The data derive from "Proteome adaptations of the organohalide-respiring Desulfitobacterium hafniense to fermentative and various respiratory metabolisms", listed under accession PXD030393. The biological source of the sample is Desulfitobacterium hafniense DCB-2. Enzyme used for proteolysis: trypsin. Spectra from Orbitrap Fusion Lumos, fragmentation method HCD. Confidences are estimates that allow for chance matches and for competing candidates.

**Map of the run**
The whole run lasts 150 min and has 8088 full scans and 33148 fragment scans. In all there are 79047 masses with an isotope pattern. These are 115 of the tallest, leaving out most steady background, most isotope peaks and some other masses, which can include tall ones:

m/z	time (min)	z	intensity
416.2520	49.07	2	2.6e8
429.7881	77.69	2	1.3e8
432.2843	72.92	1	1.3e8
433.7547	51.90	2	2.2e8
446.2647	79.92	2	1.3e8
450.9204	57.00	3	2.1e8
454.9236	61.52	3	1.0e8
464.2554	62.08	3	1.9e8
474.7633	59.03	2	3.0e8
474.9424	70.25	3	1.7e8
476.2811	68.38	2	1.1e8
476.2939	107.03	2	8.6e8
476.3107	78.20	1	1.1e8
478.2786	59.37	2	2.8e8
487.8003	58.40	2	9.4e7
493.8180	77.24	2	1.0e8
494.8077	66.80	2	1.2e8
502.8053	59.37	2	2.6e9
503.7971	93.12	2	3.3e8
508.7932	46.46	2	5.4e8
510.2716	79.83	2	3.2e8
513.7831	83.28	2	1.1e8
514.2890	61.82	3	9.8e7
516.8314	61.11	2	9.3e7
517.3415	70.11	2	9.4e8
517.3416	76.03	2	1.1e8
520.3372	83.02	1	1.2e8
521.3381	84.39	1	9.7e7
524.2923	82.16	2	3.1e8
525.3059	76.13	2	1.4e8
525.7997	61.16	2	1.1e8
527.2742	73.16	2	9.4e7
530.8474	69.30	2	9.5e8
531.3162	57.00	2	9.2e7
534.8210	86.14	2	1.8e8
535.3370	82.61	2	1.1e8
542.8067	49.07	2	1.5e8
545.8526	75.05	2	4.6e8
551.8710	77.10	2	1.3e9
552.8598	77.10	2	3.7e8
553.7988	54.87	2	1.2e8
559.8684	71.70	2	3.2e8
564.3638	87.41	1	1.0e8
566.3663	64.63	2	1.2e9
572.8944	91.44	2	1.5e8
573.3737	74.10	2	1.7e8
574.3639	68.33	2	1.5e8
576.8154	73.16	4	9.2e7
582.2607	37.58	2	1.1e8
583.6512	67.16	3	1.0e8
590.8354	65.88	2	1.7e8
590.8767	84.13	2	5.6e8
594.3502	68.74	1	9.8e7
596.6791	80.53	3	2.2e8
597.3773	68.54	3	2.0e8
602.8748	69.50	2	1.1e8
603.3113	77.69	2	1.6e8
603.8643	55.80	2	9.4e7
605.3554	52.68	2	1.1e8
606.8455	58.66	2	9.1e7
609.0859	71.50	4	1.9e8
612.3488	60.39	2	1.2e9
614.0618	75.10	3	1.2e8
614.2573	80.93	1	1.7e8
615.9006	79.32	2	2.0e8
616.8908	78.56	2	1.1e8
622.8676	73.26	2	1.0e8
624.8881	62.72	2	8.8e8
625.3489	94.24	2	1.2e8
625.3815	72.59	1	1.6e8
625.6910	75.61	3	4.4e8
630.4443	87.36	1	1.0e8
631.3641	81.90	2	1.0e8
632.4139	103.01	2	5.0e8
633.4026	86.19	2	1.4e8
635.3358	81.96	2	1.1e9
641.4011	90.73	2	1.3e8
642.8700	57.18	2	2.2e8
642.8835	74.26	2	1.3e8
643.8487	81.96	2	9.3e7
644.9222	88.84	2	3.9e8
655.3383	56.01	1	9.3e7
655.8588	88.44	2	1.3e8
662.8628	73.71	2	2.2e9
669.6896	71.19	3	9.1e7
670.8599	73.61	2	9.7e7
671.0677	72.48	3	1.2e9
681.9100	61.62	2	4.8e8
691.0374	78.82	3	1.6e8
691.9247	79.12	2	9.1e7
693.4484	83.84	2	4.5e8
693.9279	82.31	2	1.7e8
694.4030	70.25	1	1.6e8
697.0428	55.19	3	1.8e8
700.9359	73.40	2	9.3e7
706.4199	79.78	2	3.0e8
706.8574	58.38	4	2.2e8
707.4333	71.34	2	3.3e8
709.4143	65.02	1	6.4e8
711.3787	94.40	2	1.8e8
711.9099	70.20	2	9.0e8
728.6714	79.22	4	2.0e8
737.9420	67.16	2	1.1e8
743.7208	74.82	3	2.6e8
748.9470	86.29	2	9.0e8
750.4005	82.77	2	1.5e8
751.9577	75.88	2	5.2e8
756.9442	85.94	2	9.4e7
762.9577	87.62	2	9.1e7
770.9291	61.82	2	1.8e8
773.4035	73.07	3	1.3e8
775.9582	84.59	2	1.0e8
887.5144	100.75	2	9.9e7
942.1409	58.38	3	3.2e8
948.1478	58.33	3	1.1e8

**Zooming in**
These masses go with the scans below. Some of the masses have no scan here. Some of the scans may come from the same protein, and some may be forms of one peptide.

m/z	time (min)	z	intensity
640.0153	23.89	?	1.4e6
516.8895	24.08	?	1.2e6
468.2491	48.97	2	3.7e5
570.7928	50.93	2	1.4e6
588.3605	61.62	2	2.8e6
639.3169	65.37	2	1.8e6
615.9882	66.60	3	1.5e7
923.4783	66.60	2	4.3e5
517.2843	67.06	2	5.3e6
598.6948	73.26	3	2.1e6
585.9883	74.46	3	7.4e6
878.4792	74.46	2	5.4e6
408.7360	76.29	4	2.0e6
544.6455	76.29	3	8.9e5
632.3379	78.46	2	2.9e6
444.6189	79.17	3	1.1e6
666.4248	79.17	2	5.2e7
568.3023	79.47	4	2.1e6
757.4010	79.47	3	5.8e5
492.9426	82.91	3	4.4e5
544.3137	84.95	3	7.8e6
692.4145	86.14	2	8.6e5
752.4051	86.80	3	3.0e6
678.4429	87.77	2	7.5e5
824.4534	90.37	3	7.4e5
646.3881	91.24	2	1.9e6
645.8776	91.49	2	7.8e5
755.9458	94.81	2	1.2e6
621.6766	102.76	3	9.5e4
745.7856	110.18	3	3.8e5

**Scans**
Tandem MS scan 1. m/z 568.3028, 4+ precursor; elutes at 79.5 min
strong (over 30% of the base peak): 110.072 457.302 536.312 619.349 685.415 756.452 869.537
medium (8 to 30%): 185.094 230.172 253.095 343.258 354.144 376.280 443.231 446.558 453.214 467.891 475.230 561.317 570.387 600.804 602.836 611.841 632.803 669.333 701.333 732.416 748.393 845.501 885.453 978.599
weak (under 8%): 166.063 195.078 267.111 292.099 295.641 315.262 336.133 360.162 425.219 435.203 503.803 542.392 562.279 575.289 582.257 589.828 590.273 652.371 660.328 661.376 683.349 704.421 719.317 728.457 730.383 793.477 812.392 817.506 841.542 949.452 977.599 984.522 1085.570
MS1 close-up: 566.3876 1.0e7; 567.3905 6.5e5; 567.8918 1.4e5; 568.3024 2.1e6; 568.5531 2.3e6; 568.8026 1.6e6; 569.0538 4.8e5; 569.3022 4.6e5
Peak identities:
376.280	y1 +K[TMT6plex]
536.312	y2 +C[Carbamidomethyl]
683.349	y3 +M[Oxidation]
812.392	y4 +E
949.452	y5 +H
475.230	y5^2
575.289	y7^2 +TV
632.803	y8^2 +D
701.333	y9^2 +H
467.891	y9^3
343.258	b1 +[TMT6plex]-L
457.302	b2 +N
570.387	b3 +L
685.415	b4 +D
756.452	b5 +A
869.537	b6 +I
503.803	b7^2 +H
561.317	b8^2 +D
611.841	b9^2 +T
661.376	b10^2 +V
619.349	y3-64
748.393	y4-64
885.453	y5-64
443.231	y5-64^2
984.522	y6-64
1085.570	y7-64
600.804	y8-64^2
669.333	y9-64^2
602.836	b9-18^2
652.371	b10-18^2
315.262	a1
542.392	a3
728.457	a5
841.542	a6
253.095	internal-HD
267.111	internal-HE
336.133	internal-HDT-18
354.144	internal-HDT
453.214	internal-HDTV
110.072	imm H
230.172	whole tag
Proposed peptides:
1. [TMT6plex]-LNLDAIHDTVHEM[Oxidation]C[Carbamidomethyl]K[TMT6plex] (0.99)

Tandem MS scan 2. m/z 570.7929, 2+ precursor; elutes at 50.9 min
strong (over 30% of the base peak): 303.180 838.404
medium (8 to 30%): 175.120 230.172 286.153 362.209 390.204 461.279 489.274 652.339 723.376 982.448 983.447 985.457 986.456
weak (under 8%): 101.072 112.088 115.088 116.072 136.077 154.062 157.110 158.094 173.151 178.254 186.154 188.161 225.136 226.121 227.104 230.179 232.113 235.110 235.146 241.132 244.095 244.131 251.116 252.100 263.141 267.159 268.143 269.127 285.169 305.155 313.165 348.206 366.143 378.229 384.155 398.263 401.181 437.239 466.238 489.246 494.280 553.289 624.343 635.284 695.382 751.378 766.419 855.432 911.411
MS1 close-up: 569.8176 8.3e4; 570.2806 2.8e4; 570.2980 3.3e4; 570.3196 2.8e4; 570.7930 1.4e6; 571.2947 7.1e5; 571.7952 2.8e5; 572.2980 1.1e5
Peak identities:
175.120	y1 +R
303.180	y2 +Q
489.246	y4 +AD
751.378	y6 +VY
390.204	b1 +[TMT6plex]-C[Carbamidomethyl]
489.274	b2 +V
652.339	b3 +Y
723.376	b4 +A
838.404	b5 +D
157.110	y1-18
158.094	y1-17
285.169	y2-18
286.153	y2-17
401.181	y3-17
635.284	y5-17
362.209	a1
461.279	a2
624.343	a3
695.382	a4
235.110	internal-YA
235.146	internal-VY-28
244.095	internal-DQ
263.141	internal-VY
101.072	imm Q
112.088	imm R-17
136.077	imm Y
230.172	whole tag
Proposed peptides:
1. [TMT6plex]-C[Carbamidomethyl]VYADQR (0.99)

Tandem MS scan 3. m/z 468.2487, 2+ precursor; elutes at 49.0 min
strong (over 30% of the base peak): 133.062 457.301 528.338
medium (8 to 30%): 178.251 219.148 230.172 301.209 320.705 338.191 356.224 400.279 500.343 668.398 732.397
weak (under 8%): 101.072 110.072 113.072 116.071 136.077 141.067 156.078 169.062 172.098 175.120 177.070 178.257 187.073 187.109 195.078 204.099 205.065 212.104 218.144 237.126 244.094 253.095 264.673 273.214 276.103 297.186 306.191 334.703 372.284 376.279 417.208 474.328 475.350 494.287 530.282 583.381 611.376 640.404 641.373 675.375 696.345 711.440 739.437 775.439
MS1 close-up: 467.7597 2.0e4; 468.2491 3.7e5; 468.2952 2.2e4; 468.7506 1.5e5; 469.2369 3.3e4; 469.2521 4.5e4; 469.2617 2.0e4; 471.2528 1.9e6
Peak identities:
133.062	y1 +N
204.099	y2 +A
301.209	b1 +[TMT6plex]-A
400.279	b2 +V
457.301	b3 +G
528.338	b4 +A
675.375	b5 +M[Oxidation]
732.397	b6 +G
187.073	y2-17
244.094	y3-17
611.376	b5-64
668.398	b6-64
739.437	b7-64
273.214	a1
372.284	a2
500.343	a4
177.070	internal-M[Oxidation]G-28
205.065	internal-M[Oxidation]G
276.103	internal-GAM[Oxidation]
230.172	whole tag
Proposed peptides:
1. [TMT6plex]-AVGAM[Oxidation]GAN (0.99)

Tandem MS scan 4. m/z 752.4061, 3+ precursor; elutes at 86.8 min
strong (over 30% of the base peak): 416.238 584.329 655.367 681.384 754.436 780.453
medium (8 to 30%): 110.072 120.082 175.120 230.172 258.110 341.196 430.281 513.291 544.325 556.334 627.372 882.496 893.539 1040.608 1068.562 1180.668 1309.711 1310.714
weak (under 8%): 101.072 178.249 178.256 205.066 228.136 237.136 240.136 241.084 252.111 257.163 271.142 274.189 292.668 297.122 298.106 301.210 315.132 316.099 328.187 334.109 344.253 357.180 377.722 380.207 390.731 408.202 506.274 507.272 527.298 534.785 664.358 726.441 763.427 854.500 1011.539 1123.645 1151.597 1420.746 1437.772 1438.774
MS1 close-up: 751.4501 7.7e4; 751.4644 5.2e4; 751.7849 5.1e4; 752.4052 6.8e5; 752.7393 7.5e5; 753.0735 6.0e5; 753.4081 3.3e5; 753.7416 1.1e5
Peak identities:
175.120	y1 +R
274.189	y2 +V
430.281	y4 +GV
544.325	y5 +N
681.384	y6 +H
341.196	y6^2
780.453	y7 +V
390.731	y7^2
893.539	y8 +L
1040.608	y9 +F
301.210	b1 +[TMT6plex]-A
416.238	b2 +D
513.291	b3 +P
584.329	b4 +A
655.367	b5 +A
754.436	b6 +V
882.496	b7 +Q
1011.539	b8 +E
1068.562	b9 +G
257.163	y2-17
527.298	y5-17
664.358	y6-17
763.427	y7-17
1123.645	y10-64
1180.668	y11-64
1309.711	y12-64
1437.772	y13-64
1151.597	b10-64
556.334	a4
627.372	a5
726.441	a6
854.500	a7
205.066	internal-GM[Oxidation]
228.136	internal-VQ
237.136	internal-VH
240.136	internal-PAA
252.111	internal-HN
258.110	internal-QE
271.142	internal-NGV
297.122	internal-QEG-18
315.132	internal-QEG
316.099	internal-EGM[Oxidation]-18
334.109	internal-EGM[Oxidation]
357.180	internal-VQE
408.202	internal-M[Oxidation]FL
101.072	imm Q
110.072	imm H
120.082	imm F
230.172	whole tag
1310.714	y12-64 13C
1438.774	y13-64 13C
Proposed peptides:
1. [TMT6plex]-ADPAAVQEGM[Oxidation]FLVHNGVVR (0.99)

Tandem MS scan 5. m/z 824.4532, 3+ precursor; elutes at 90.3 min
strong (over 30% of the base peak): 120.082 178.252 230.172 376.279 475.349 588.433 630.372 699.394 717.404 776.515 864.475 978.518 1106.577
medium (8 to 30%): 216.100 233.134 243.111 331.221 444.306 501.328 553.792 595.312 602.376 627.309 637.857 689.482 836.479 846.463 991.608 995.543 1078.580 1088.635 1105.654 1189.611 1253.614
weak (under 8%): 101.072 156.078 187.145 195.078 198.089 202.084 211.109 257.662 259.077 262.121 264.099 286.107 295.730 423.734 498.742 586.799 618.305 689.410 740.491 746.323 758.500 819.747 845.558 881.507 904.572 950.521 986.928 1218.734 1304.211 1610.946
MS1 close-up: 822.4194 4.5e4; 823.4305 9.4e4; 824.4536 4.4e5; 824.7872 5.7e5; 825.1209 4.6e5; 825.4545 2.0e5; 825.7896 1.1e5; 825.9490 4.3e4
Peak identities:
376.279	y1 +K[TMT6plex]
475.349	y2 +V
588.433	y3 +I
689.482	y4 +T
776.515	y5 +S
904.572	y6 +Q
991.608	y7 +S
1105.654	y8 +N
1218.734	y9 +I
331.221	b1 +[TMT6plex]-T
444.306	b2 +L
501.328	b3 +G
630.372	b4 +E
717.404	b5 +S
864.475	b6 +F
978.518	b7 +N
1106.577	b8 +Q
1253.614	b9 +M[Oxidation]
758.500	y5-18
1088.635	y8-17
699.394	b5-18
846.463	b6-18
1189.611	b9-64
602.376	a4
689.410	a5
836.479	a6
950.521	a7
1078.580	a8
198.089	internal-SQ-18
202.084	internal-NS
216.100	internal-SQ
243.111	internal-NQ
262.121	internal-FN
101.072	imm Q
120.082	imm F
230.172	whole tag
Proposed peptides:
1. [TMT6plex]-TLGESFNQM[Oxidation]INSQSTIVK[TMT6plex] (0.99)

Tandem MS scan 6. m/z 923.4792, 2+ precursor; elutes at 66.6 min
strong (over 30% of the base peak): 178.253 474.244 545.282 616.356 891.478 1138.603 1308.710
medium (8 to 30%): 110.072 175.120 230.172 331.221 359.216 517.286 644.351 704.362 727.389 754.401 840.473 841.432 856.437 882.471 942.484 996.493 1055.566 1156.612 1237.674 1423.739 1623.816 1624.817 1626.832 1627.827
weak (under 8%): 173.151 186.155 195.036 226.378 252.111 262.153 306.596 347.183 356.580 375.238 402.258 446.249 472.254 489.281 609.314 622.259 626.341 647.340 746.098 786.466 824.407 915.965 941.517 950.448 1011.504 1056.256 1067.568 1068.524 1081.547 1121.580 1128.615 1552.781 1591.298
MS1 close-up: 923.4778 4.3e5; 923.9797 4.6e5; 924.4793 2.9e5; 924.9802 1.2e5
Peak identities:
175.120	y1 +R
262.153	y2 +S
375.238	y3 +L
489.281	y4 +N
626.341	y5 +H
754.401	y7 +GA
841.432	y8 +S
942.484	y9 +T
1055.566	y10 +L
359.216	b1 +[TMT6plex]-E
474.244	b2 +D
545.282	b3 +A
644.351	b4 +V
472.254	y4-17
609.314	y5-17
824.407	y8-17
1138.603	y11-64
1237.674	y12-64
1308.710	y13-64
1423.739	y14-64
727.389	b5-64
840.473	b6-64
941.517	b7-64
1156.612	b10-64
331.221	a1
446.249	a2
517.286	a3
616.356	a4
891.478	precursor-64^2
110.072	imm H
230.172	whole tag
Proposed peptides:
1. [TMT6plex]-EDAVM[Oxidation]LTSGAHNLSR (0.99)

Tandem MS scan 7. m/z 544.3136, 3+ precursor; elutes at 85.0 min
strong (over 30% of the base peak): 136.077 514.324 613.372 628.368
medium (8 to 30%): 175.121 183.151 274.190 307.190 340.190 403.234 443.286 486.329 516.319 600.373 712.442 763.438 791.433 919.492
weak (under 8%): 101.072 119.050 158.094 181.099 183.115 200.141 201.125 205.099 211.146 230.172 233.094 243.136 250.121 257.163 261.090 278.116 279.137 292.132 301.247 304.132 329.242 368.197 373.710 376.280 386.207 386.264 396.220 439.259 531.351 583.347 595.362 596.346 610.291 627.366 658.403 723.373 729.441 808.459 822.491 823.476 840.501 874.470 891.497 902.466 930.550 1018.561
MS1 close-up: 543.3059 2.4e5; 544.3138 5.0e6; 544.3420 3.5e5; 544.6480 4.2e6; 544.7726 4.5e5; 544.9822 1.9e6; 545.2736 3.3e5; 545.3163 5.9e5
Peak identities:
175.121	y1 +R
274.190	y2 +V
403.234	y3 +E
516.319	y4 +I
613.372	y5 +P
307.190	y5^2
712.442	y6 +V
840.501	y7 +Q
329.242	b1 +[TMT6plex]-V
386.264	b2 +G
443.286	b3 +G
514.324	b4 +A
628.368	b5 +N
791.433	b6 +Y
919.492	b7 +Q
1018.561	b8 +V
158.094	y1-17
257.163	y2-17
386.207	y3-17
595.362	y5-18
596.346	y5-17
822.491	y7-18
823.476	y7-17
902.466	b7-17
301.247	a1
486.329	a4
600.373	a5
763.438	a6
891.497	a7
183.151	internal-PI-28
211.146	internal-PI
243.136	internal-IE
250.121	internal-NY-28
278.116	internal-NY
292.132	internal-YQ
340.190	internal-PIE
439.259	internal-VPIE
101.072	imm Q
136.077	imm Y
230.172	whole tag
Proposed peptides:
1. [TMT6plex]-VGGANYQVPIEVR (0.99)

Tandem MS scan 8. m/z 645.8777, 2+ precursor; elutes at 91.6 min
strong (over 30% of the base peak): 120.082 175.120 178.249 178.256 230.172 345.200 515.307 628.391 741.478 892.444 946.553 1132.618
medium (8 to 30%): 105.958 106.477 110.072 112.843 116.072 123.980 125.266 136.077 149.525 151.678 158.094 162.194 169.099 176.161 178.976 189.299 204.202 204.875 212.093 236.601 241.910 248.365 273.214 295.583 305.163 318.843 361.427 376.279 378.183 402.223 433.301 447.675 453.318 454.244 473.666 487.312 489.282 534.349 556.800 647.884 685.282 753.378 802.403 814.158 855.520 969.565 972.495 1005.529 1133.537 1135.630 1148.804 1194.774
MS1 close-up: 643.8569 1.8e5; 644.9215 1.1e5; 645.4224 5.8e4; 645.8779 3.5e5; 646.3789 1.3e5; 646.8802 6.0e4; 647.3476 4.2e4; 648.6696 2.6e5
Peak identities:
175.120	y1 +R
946.553	y8
345.200	b1 +[TMT6plex]-D
402.223	b2 +G
515.307	b3 +I
628.391	b4 +L
741.478	b5 +L
855.520	b6 +N
969.565	b7 +N
158.094	y1-17
305.163	y2-17
487.312	a3
120.082	imm F
230.172	whole tag
Proposed peptides:
1. [TMT6plex]-DGILLNNFR (0.99)

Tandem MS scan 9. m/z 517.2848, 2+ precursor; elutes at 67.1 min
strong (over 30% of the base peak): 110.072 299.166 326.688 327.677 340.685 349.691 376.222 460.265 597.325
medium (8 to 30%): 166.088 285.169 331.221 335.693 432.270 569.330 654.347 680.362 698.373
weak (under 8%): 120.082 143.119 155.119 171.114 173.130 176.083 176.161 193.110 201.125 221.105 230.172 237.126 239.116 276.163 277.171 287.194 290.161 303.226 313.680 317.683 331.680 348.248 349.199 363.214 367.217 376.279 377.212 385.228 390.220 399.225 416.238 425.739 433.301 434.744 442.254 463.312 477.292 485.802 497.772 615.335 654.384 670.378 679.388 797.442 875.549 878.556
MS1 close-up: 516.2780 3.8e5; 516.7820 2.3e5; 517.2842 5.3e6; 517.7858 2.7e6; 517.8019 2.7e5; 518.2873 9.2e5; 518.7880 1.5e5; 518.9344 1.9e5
Peak identities:
166.088	y1 +F
237.126	y2 +A
331.221	b1 +[TMT6plex]-T
460.265	b2 +E
597.325	b3 +H
698.373	b4 +T
349.691	b4^2
797.442	b5 +V
399.225	b5^2
434.744	b6^2 +A
442.254	b2-18
680.362	b4-18
340.685	b4-18^2
390.220	b5-18^2
425.739	b6-18^2
303.226	a1
432.270	a2
569.330	a3
670.378	a4
143.119	internal-VA-28
171.114	internal-VA
173.130	internal-TV-28
201.125	internal-TV
221.105	internal-HT-18
239.116	internal-HT
110.072	imm H
120.082	imm F
230.172	whole tag
Proposed peptides:
1. [TMT6plex]-TEHTVAF (0.98)

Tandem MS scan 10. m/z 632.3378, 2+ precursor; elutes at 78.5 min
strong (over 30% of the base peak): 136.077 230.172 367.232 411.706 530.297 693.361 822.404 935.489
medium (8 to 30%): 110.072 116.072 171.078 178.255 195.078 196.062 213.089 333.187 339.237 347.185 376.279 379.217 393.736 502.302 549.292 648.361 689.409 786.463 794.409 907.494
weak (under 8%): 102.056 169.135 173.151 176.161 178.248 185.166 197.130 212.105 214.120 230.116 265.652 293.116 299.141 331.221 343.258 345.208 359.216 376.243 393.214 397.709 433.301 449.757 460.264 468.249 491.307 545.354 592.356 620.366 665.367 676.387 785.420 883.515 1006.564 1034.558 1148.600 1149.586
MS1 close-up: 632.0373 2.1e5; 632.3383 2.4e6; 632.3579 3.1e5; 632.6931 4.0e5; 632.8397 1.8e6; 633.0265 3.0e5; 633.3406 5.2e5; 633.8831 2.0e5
Peak identities:
116.072	y1 +P
230.116	y2 +N
367.232	b1 +[TMT6plex]-H
530.297	b2 +Y
693.361	b3 +Y
822.404	b4 +E
411.706	b4^2
935.489	b5 +L
468.249	b5^2
1034.558	b6 +V
1148.600	b7 +N
212.105	y2-18
213.089	y2-17
339.237	a1
502.302	a2
665.367	a3
794.409	a4
907.494	a5
1006.564	a6
214.120	internal-VN
293.116	internal-YE
102.056	imm E
110.072	imm H
136.077	imm Y
230.172	whole tag
Proposed peptides:
1. [TMT6plex]-HYYELVNP (0.99)

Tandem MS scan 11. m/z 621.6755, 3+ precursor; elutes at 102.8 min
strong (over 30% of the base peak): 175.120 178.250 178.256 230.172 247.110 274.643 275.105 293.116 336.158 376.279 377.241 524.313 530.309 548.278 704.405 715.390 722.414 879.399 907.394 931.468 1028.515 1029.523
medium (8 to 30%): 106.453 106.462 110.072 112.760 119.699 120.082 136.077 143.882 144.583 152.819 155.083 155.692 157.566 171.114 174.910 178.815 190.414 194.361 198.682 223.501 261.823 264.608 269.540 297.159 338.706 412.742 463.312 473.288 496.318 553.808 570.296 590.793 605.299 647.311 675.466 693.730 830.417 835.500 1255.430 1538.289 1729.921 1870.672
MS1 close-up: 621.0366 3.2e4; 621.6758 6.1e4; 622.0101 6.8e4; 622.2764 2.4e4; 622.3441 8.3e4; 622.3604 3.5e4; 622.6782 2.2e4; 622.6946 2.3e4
Peak identities:
175.120	y1 +R
530.309	y5
715.390	y7 +GQ
830.417	y8 +D
931.468	y9 +T
1028.515	y10 +P
377.241	b1 +[TMT6plex]-F
524.313	b2 +F
722.414	b4 +PT
835.500	b5 +L
704.405	b4-18
496.318	a2
120.082	imm F
230.172	whole tag
Proposed peptides:
1. [TMT6plex]-FFPTLPTDGQAGNIR (0.99)

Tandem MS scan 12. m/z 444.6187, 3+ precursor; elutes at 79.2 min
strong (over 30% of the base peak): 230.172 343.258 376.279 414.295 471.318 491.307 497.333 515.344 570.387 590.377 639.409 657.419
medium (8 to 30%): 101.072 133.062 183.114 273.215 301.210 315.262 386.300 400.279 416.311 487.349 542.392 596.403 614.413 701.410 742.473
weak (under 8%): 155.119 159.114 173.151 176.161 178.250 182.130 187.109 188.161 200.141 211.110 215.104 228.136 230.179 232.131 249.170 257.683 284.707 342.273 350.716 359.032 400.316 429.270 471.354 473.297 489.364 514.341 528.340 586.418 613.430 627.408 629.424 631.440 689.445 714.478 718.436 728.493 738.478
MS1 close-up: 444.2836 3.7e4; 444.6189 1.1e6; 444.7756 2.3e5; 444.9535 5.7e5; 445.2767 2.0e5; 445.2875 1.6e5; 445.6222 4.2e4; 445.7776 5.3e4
Peak identities:
376.279	y1 +K[TMT6plex]
491.307	y2 +D
590.377	y3 +V
718.436	y4 +Q
301.210	b1 +[TMT6plex]-A
414.295	b2 +L
515.344	b3 +T
614.413	b4 +V
742.473	b5 +Q
473.297	y2-18
701.410	y4-17
350.716	y4-18^2
497.333	b3-18
596.403	b4-18
273.215	a1
386.300	a2
487.349	a3
586.418	a4
714.478	a5
187.109	internal-VD-28
200.141	internal-VQ-28
215.104	internal-VD
228.136	internal-VQ
101.072	imm Q
230.172	whole tag
Proposed peptides:
1. [TMT6plex]-ALTVQVDK[TMT6plex] (0.99)

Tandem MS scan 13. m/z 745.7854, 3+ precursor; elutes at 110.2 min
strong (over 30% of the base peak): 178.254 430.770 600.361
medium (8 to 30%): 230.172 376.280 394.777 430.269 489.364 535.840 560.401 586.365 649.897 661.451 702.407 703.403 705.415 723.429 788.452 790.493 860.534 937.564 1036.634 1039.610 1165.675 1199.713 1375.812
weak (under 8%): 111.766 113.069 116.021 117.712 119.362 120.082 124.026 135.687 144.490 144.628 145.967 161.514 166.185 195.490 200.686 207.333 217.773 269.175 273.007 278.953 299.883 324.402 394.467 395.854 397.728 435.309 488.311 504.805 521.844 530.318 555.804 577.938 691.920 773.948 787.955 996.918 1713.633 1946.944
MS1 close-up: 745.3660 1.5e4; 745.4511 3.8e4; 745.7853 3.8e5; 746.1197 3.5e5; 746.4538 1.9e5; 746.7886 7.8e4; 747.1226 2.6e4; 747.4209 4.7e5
Peak identities:
376.280	y1 +K[TMT6plex]
489.364	y2 +L
560.401	y3 +A
661.451	y4 +T
790.493	y5 +E
937.564	y6 +F
1036.634	y7 +V
1165.675	y8 +E
1375.812	y10 +PI
860.534	b4
430.770	b4^2
535.840	b6^2 +PI
1199.713	b7 +E
600.361	b7^2
649.897	b8^2 +V
723.429	b9^2 +F
787.955	b10^2 +E
530.318	internal-GK[TMT6plex]D
120.082	imm F
230.172	whole tag
788.452	b10^2 13C
Proposed peptides:
1. [TMT6plex]-TGK[TMT6plex]DPIEVFETALK[TMT6plex] (0.99)

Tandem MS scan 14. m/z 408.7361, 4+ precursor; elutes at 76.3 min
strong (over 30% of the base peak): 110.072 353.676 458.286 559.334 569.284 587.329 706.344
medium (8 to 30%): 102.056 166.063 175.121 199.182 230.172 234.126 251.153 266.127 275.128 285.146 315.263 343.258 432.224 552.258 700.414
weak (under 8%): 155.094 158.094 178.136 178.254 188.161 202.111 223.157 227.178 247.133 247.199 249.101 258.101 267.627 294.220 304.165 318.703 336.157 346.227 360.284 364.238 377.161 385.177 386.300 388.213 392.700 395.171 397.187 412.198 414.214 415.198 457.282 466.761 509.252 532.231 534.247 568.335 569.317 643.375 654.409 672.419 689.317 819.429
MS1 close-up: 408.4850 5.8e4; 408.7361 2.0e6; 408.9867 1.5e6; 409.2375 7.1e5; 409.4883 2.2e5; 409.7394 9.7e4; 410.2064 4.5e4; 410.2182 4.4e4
Peak identities:
175.121	y1 +R
304.165	y2 +E
432.224	y3 +Q
569.284	y4 +H
285.146	y4^2
706.344	y5 +H
353.676	y5^2
819.429	y6 +I
466.761	y7^2 +I
343.258	b1 +[TMT6plex]-I
458.286	b2 +D
587.329	b3 +E
700.414	b4 +L
158.094	y1-17
414.214	y3-18
415.198	y3-17
552.258	y4-17
689.317	y5-17
569.317	b3-18
315.263	a1
559.334	a3
672.419	a4
199.182	internal-LI-28
223.157	internal-IH-28
227.178	internal-LI
247.133	internal-HH-28
251.153	internal-IH
266.127	internal-HQ
275.128	internal-HH
364.238	internal-IIH
377.161	internal-HQE-18
388.213	internal-IHH
395.171	internal-HQE
532.231	internal-HHQE
102.056	imm E
110.072	imm H
230.172	whole tag
Proposed peptides:
1. [TMT6plex]-IDELIIHHQER (0.99)

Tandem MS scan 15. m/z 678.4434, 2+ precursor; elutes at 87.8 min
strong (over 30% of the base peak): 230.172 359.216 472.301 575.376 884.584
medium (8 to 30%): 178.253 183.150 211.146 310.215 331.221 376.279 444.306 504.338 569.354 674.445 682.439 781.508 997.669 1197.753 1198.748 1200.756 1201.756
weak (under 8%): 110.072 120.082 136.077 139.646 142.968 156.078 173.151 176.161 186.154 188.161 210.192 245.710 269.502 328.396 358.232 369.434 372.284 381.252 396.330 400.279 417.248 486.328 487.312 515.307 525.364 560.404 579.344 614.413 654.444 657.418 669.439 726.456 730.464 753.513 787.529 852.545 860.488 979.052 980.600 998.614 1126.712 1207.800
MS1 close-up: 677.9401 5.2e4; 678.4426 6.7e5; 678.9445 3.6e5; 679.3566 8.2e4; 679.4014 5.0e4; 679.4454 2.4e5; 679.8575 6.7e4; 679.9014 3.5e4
Peak identities:
376.279	y1 +K[TMT6plex]
504.338	y2 +Q
575.376	y3 +A
674.445	y4 +V
787.529	y5 +L
884.584	y6 +P
997.669	y7 +I
359.216	b1 +[TMT6plex]-E
472.301	b2 +I
569.354	b3 +P
682.439	b4 +L
781.508	b5 +V
852.545	b6 +A
980.600	b7 +Q
486.328	y2-18
487.312	y2-17
657.418	y4-17
331.221	a1
444.306	a2
654.444	a4
753.513	a5
669.439	precursor-18^2
183.150	internal-IP-28
211.146	internal-IP
310.215	internal-PLV
381.252	internal-PLVA
230.172	whole tag
Proposed peptides:
1. [TMT6plex]-EIPLVAQK[TMT6plex] (0.99)

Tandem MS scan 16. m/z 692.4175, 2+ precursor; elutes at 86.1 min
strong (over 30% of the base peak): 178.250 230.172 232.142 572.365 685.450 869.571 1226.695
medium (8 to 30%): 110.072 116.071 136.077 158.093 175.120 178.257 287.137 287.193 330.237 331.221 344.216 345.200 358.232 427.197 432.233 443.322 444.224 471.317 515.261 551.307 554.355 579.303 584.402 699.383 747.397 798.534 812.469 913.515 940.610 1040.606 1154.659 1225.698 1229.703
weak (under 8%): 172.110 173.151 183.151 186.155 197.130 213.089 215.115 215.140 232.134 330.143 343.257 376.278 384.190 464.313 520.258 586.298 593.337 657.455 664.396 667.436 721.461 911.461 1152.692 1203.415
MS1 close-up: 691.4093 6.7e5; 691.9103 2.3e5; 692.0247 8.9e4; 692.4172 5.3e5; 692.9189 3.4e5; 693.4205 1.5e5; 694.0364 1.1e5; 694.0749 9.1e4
Peak identities:
175.120	y1 +R
232.142	y2 +G
444.224	y4 +PD
515.261	y5 +A
586.298	y6 +A
699.383	y7 +I
812.469	y8 +I
913.515	y9 +T
287.193	b1 +[TMT6plex]-G
358.232	b2 +A
471.317	b3 +I
572.365	b4 +T
685.450	b5 +I
798.534	b6 +I
869.571	b7 +A
940.610	b8 +A
1152.692	b10 +PD
158.093	y1-17
215.115	y2-17
330.143	y3-17
427.197	y4-17
554.355	b4-18
667.436	b5-18
330.237	a2
443.322	a3
657.455	a5
197.130	internal-IT-18
213.089	internal-PD
215.140	internal-IT
230.172	whole tag
Proposed peptides:
1. [TMT6plex]-GAITIIAAPDGR (0.99)

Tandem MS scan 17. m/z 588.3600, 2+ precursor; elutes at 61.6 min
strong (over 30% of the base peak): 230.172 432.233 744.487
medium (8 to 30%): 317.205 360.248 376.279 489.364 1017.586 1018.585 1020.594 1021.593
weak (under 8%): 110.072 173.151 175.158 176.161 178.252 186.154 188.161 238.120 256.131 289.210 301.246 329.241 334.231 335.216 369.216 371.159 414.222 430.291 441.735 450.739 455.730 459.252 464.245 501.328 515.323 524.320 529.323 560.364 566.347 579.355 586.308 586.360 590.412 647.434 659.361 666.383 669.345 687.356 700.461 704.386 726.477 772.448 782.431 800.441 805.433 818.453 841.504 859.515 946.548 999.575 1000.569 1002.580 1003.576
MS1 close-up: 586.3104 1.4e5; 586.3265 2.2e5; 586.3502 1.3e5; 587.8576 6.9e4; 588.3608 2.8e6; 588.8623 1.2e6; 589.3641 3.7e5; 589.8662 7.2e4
Peak identities:
376.279	y1 +K[TMT6plex]
489.364	y2 +L
590.412	y3 +T
647.434	y4 +G
744.487	y5 +P
859.515	y6 +D
317.205	b1 +[TMT6plex]-S
432.233	b2 +D
586.308	b4 +PG
687.356	b5 +T
800.441	b6 +L
726.477	y5-18
841.504	y6-18
414.222	b2-18
669.345	b5-18
782.431	b6-18
289.210	a1
659.361	a5
772.448	a6
579.355	precursor-18^2
238.120	internal-PGT-18
256.131	internal-PGT
369.216	internal-PGTL
371.159	internal-DPGT
230.172	whole tag
Proposed peptides:
1. [TMT6plex]-SDPGTLK[TMT6plex] (0.99)

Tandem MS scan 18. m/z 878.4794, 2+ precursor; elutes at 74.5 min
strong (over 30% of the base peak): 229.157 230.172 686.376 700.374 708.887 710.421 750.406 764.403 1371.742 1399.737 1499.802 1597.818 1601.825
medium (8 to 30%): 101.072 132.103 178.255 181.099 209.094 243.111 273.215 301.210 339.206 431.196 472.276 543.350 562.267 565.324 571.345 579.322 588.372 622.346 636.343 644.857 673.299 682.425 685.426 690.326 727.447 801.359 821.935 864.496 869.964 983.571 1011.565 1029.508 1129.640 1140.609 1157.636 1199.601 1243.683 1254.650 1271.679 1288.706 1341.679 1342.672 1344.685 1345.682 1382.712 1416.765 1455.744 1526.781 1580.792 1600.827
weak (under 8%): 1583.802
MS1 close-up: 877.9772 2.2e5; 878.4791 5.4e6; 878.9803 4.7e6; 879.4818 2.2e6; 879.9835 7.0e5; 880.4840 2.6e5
Peak identities:
132.103	y1 +L
229.157	y2 +P
1029.508	y10
1455.744	y15
301.210	b1 +[TMT6plex]-A
472.276	b4 +GGG
571.345	b5 +V
727.447	b6 +R
1157.636	b10
579.322	b10^2
1271.679	b12 +GG
636.343	b12^2
1399.737	b13 +Q
700.374	b13^2
764.403	b14^2 +Q
339.206	y3-18
710.421	b6-17
864.496	b8-17
1011.565	b9-17
1140.609	b10-17
1254.650	b12-17
1382.712	b13-17
273.215	a1
543.350	a5
1129.640	a10
1243.683	a12
1371.742	a13
869.964	precursor-17^2
243.111	internal-GGQ
431.196	internal-PGFE
101.072	imm Q
230.172	whole tag
Proposed peptides:
1. [TMT6plex]-AGGGVRPGFEGGQQPL (0.99)

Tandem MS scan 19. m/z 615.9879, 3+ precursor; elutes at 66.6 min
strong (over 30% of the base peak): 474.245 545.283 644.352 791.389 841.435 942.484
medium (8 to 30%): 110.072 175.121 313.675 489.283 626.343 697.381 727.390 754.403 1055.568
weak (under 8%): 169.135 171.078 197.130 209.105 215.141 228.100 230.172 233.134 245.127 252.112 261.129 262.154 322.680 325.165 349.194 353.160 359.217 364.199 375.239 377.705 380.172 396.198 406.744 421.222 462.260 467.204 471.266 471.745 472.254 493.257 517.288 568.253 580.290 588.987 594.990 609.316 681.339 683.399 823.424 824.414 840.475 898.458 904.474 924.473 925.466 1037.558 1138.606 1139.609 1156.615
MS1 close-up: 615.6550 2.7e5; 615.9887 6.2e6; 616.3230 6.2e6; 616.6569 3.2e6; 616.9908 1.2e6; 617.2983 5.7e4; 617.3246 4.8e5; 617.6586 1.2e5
The same neutral mass as scan 6, in a different charge state and at about the same time. Shared peaks include that scan's y2, y3, y4, y5, y7, y8, y9 and y10.
Peak identities:
175.121	y1 +R
262.154	y2 +S
375.239	y3 +L
489.283	y4 +N
626.343	y5 +H
313.675	y5^2
697.381	y6 +A
349.194	y6^2
754.403	y7 +G
377.705	y7^2
841.435	y8 +S
421.222	y8^2
942.484	y9 +T
471.745	y9^2
1055.568	y10 +L
359.217	b1 +[TMT6plex]-E
474.245	b2 +D
545.283	b3 +A
644.352	b4 +V
791.389	b5 +M[Oxidation]
904.474	b6 +L
245.127	y2-17
472.254	y4-17
609.316	y5-17
823.424	y8-18
824.414	y8-17
924.473	y9-18
925.466	y9-17
1037.558	y10-18
1138.606	y11-64
727.390	b5-64
840.475	b6-64
1156.615	b10-64
517.288	a3
197.130	internal-LT-18
209.105	internal-AH
215.141	internal-LT
233.134	internal-M[Oxidation]L-28
252.112	internal-HN
261.129	internal-M[Oxidation]L
353.160	internal-SGAH
380.172	internal-GAHN
110.072	imm H
230.172	whole tag
1139.609	y11-64 13C
Proposed peptides:
1. [TMT6plex]-EDAVM[Oxidation]LTSGAHNLSR (0.99)

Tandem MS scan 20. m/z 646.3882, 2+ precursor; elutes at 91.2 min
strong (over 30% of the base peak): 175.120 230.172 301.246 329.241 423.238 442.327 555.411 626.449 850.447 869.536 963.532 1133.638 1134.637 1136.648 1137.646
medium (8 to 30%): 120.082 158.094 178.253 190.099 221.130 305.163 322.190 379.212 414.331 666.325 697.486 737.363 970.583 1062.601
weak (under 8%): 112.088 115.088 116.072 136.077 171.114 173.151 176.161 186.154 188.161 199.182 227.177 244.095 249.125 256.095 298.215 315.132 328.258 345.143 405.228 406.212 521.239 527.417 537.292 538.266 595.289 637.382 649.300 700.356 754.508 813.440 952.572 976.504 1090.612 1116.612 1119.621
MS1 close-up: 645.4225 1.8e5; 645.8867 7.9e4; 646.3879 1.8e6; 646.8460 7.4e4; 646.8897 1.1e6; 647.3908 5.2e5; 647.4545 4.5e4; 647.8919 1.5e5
Peak identities:
175.120	y1 +R
322.190	y2 +F
423.238	y3 +T
538.266	y4 +D
595.289	y5 +G
666.325	y6 +A
737.363	y7 +A
850.447	y8 +L
963.532	y9 +I
329.241	b1 +[TMT6plex]-V
442.327	b2 +I
555.411	b3 +L
626.449	b4 +A
697.486	b5 +A
754.508	b6 +G
869.536	b7 +D
970.583	b8 +T
158.094	y1-17
305.163	y2-17
405.228	y3-18
406.212	y3-17
521.239	y4-17
649.300	y6-17
952.572	b8-18
301.246	a1
414.331	a2
527.417	a3
637.382	precursor-18^2
199.182	internal-IL-28
221.130	internal-TF-28
227.177	internal-IL
244.095	internal-AGD
249.125	internal-TF
298.215	internal-ILA
315.132	internal-AAGD
345.143	internal-AGDT
112.088	imm R-17
120.082	imm F
230.172	whole tag
Proposed peptides:
1. [TMT6plex]-VILAAGDTFR (0.99)

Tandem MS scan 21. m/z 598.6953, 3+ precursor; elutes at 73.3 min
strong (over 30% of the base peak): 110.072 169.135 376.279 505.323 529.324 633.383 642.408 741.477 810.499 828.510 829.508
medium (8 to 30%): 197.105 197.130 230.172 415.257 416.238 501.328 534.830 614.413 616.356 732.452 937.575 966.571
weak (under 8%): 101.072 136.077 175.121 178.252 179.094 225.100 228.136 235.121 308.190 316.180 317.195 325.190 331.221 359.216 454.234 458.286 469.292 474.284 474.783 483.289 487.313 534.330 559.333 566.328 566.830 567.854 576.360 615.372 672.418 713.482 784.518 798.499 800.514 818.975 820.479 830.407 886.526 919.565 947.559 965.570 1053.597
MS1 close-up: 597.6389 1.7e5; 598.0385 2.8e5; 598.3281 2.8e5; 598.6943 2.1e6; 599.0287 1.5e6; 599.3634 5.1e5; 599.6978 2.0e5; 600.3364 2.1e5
Peak identities:
376.279	y1 +K[TMT6plex]
505.323	y2 +E
633.383	y3 +Q
317.195	y3^2
732.452	y4 +V
829.508	y5 +P
415.257	y5^2
966.571	y6 +H
1053.597	y7 +S
359.216	b1 +[TMT6plex]-E
416.238	b2 +G
529.324	b3 +L
642.408	b4 +L
741.477	b5 +V
828.510	b6 +S
965.570	b7 +H
483.289	b7^2
487.313	y2-18
615.372	y3-18
616.356	y3-17
308.190	y3-18^2
474.783	y6-18^2
810.499	b6-18
947.559	b7-18
474.284	b7-18^2
331.221	a1
501.328	a3
614.413	a4
713.482	a5
800.514	a6
937.575	a7
169.135	internal-PV-28
197.105	internal-SH-28
197.130	internal-PV
225.100	internal-SH
228.136	internal-VQ
235.121	internal-HP
325.190	internal-PVQ
454.234	internal-PVQE
101.072	imm Q
110.072	imm H
230.172	whole tag
Proposed peptides:
1. [TMT6plex]-EGLLVSHPVQEK[TMT6plex] (0.99)

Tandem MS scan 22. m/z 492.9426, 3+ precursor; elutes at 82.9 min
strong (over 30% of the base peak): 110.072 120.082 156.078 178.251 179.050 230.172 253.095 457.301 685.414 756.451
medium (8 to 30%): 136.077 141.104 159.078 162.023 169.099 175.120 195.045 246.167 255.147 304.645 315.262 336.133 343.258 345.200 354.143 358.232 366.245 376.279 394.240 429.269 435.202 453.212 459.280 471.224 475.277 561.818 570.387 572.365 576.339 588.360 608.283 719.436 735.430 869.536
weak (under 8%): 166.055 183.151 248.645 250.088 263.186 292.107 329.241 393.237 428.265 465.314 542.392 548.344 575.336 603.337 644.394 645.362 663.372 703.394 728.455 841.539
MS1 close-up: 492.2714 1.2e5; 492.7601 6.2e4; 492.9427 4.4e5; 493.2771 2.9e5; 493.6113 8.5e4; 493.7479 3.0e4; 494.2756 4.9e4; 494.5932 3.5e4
Relative to scan 1, the neutral mass is about 793.38 Da lighter. The peaks in common include that scan's b1, b2, b3, b4, b5 and b6. Shifted by that mass, divided by the ion's charge: that scan's y5 to 156.078 (y1 here), y9^2 to 304.645 (y5^2 here).
Peak identities:
156.078	y1 +H
255.147	y2 +V
471.224	y4 +DT
608.283	y5 +H
304.645	y5^2
343.258	b1 +[TMT6plex]-L
457.301	b2 +N
570.387	b3 +L
685.414	b4 +D
756.451	b5 +A
869.536	b6 +I
453.212	y4-18
315.262	a1
542.392	a3
728.455	a5
841.539	a6
253.095	internal-HD
336.133	internal-HDT-18
354.143	internal-HDT
110.072	imm H
230.172	whole tag
Proposed peptides:
1. [TMT6plex]-LNLDAIHDTVH (0.99)

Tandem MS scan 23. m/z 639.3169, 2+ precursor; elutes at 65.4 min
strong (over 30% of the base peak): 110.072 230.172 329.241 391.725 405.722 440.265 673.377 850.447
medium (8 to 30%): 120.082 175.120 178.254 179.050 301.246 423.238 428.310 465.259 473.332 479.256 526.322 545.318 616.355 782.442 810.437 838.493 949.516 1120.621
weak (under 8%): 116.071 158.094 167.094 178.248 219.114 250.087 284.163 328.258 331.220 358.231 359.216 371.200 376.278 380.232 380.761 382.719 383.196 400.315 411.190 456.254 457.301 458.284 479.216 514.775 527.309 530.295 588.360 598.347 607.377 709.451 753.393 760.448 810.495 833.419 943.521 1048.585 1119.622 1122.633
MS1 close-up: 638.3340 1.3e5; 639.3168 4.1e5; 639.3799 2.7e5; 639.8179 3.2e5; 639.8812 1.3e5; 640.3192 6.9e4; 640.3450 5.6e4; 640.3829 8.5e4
Peak identities:
179.050	y1 +C[Carbamidomethyl]
250.087	y2 +A
359.216	b1 +[TMT6plex]-E
458.284	b2 +V
545.318	b3 +S
616.355	b4 +A
673.377	b5 +G
810.437	b6 +H
405.722	b6^2
479.256	b7^2 +F
514.775	b8^2 +A
527.309	b3-18
598.347	b4-18
331.220	a1
588.360	a4
782.442	a6
219.114	internal-FA
110.072	imm H
120.082	imm F
230.172	whole tag
Proposed peptides:
1. [TMT6plex]-EVSAGHFAAC[Carbamidomethyl] (0.99)

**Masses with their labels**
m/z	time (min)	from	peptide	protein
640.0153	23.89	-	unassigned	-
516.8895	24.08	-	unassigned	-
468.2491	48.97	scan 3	[TMT6plex]-AVGAM[Oxidation]GAN	Beta-lactamase domain protein (B8FQT7)
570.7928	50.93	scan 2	[TMT6plex]-C[Carbamidomethyl]VYADQR	Oligopeptide/dipeptide ABC transporter, ATPase subunit (B8FZX9)
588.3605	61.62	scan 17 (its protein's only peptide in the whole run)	[TMT6plex]-SDPGTLK[TMT6plex]	Flagellar motor switch protein FliG (B8FTR5) (rests on one peptide)
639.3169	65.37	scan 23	[TMT6plex]-EVSAGHFAAC[Carbamidomethyl]	Oligopeptide/dipeptide ABC transporter, ATPase subunit (B8FZX9)
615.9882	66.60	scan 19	[TMT6plex]-EDAVM[Oxidation]LTSGAHNLSR	Beta-lactamase domain protein (B8FQT7)
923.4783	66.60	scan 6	[TMT6plex]-EDAVM[Oxidation]LTSGAHNLSR	Beta-lactamase domain protein (B8FQT7)
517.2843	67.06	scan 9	[TMT6plex]-TEHTVAF	Prokaryotic membrane lipoprotein lipid attachment site profile (B8G0S2)
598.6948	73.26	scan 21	[TMT6plex]-EGLLVSHPVQEK[TMT6plex]	Methyl-accepting chemotaxis sensory transducer with Cache sensor (B8G2H9)
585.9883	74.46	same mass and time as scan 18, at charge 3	[TMT6plex]-AGGGVRPGFEGGQQPL	rplO
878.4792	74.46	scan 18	[TMT6plex]-AGGGVRPGFEGGQQPL	rplO
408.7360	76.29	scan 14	[TMT6plex]-IDELIIHHQER	Beta-lactamase domain protein (B8FZL7)
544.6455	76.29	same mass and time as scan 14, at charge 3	[TMT6plex]-IDELIIHHQER	Beta-lactamase domain protein (B8FZL7)
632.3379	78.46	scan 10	[TMT6plex]-HYYELVNP	Beta-lactamase domain protein (B8FZL7)
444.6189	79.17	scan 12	[TMT6plex]-ALTVQVDK[TMT6plex]	rplO
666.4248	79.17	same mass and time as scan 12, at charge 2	[TMT6plex]-ALTVQVDK[TMT6plex]	rplO
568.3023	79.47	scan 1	[TMT6plex]-LNLDAIHDTVHEM[Oxidation]C[Carbamidomethyl]K[TMT6plex]	Rubrerythrin (B8FWS0)
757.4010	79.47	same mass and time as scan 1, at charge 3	[TMT6plex]-LNLDAIHDTVHEM[Oxidation]C[Carbamidomethyl]K[TMT6plex]	Rubrerythrin (B8FWS0)
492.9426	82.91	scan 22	[TMT6plex]-LNLDAIHDTVH	Rubrerythrin (B8FWS0)
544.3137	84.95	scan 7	[TMT6plex]-VGGANYQVPIEVR	rpsG
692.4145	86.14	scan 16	[TMT6plex]-GAITIIAAPDGR	nnrD
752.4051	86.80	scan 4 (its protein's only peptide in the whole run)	[TMT6plex]-ADPAAVQEGM[Oxidation]FLVHNGVVR	Molybdopterin converting factor, subunit 2 (B8FYF7) (rests on one peptide)
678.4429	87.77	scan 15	[TMT6plex]-EIPLVAQK[TMT6plex]	ribH
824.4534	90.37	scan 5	[TMT6plex]-TLGESFNQM[Oxidation]INSQSTIVK[TMT6plex]	Methyl-accepting chemotaxis sensory transducer with Cache sensor (B8G2H9)
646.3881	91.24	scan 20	[TMT6plex]-VILAAGDTFR	ftsY
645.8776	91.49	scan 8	[TMT6plex]-DGILLNNFR	Beta-lactamase domain protein (B8FZL7)
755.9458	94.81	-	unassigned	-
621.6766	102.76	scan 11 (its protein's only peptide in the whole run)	[TMT6plex]-FFPTLPTDGQAGNIR	Sigma54 specific transcriptional regulator, Fis family (B8FUV2) (rests on one peptide)
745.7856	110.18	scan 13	[TMT6plex]-TGK[TMT6plex]DPIEVFETALK[TMT6plex]	rpsG

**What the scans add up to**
- Scans 1 and 22: 2 peptides of Rubrerythrin (Dhaf_4567, B8FWS0). These scans cover residues 149-163 of its 181 residues.
- Scans 2 and 23: 2 peptides of Oligopeptide/dipeptide ABC transporter, ATPase subunit (Dhaf_3017, B8FZX9). These scans cover residues 294-300 and 310-319 of its 326 residues.
- Scans 3, 6 and 19: 2 peptides of Beta-lactamase domain protein (Dhaf_3607, B8FQT7). These scans cover residues 6-13 and 80-94 of its 205 residues.
- Scans 5 and 21: 2 peptides of Methyl-accepting chemotaxis sensory transducer with Cache sensor (Dhaf_3311, B8G2H9). These scans cover residues 232-243 and 368-385 of its 695 residues.
- Scans 7 and 13: 2 peptides of Small ribosomal subunit protein uS7 (rpsG, B8G1W2). These scans cover residues 54-67 and 80-92 of its 156 residues.
- Scans 8, 10 and 14: 3 peptides of Beta-lactamase domain protein (Dhaf_1031, B8FZL7). These scans cover residues 96-104, 238-248 and 316-323 of its 323 residues.
- Scans 12 and 18: 2 peptides of Large ribosomal subunit protein uL15 (rplO, B8G1Y5). These scans cover residues 42-57 and 121-128 of its 147 residues.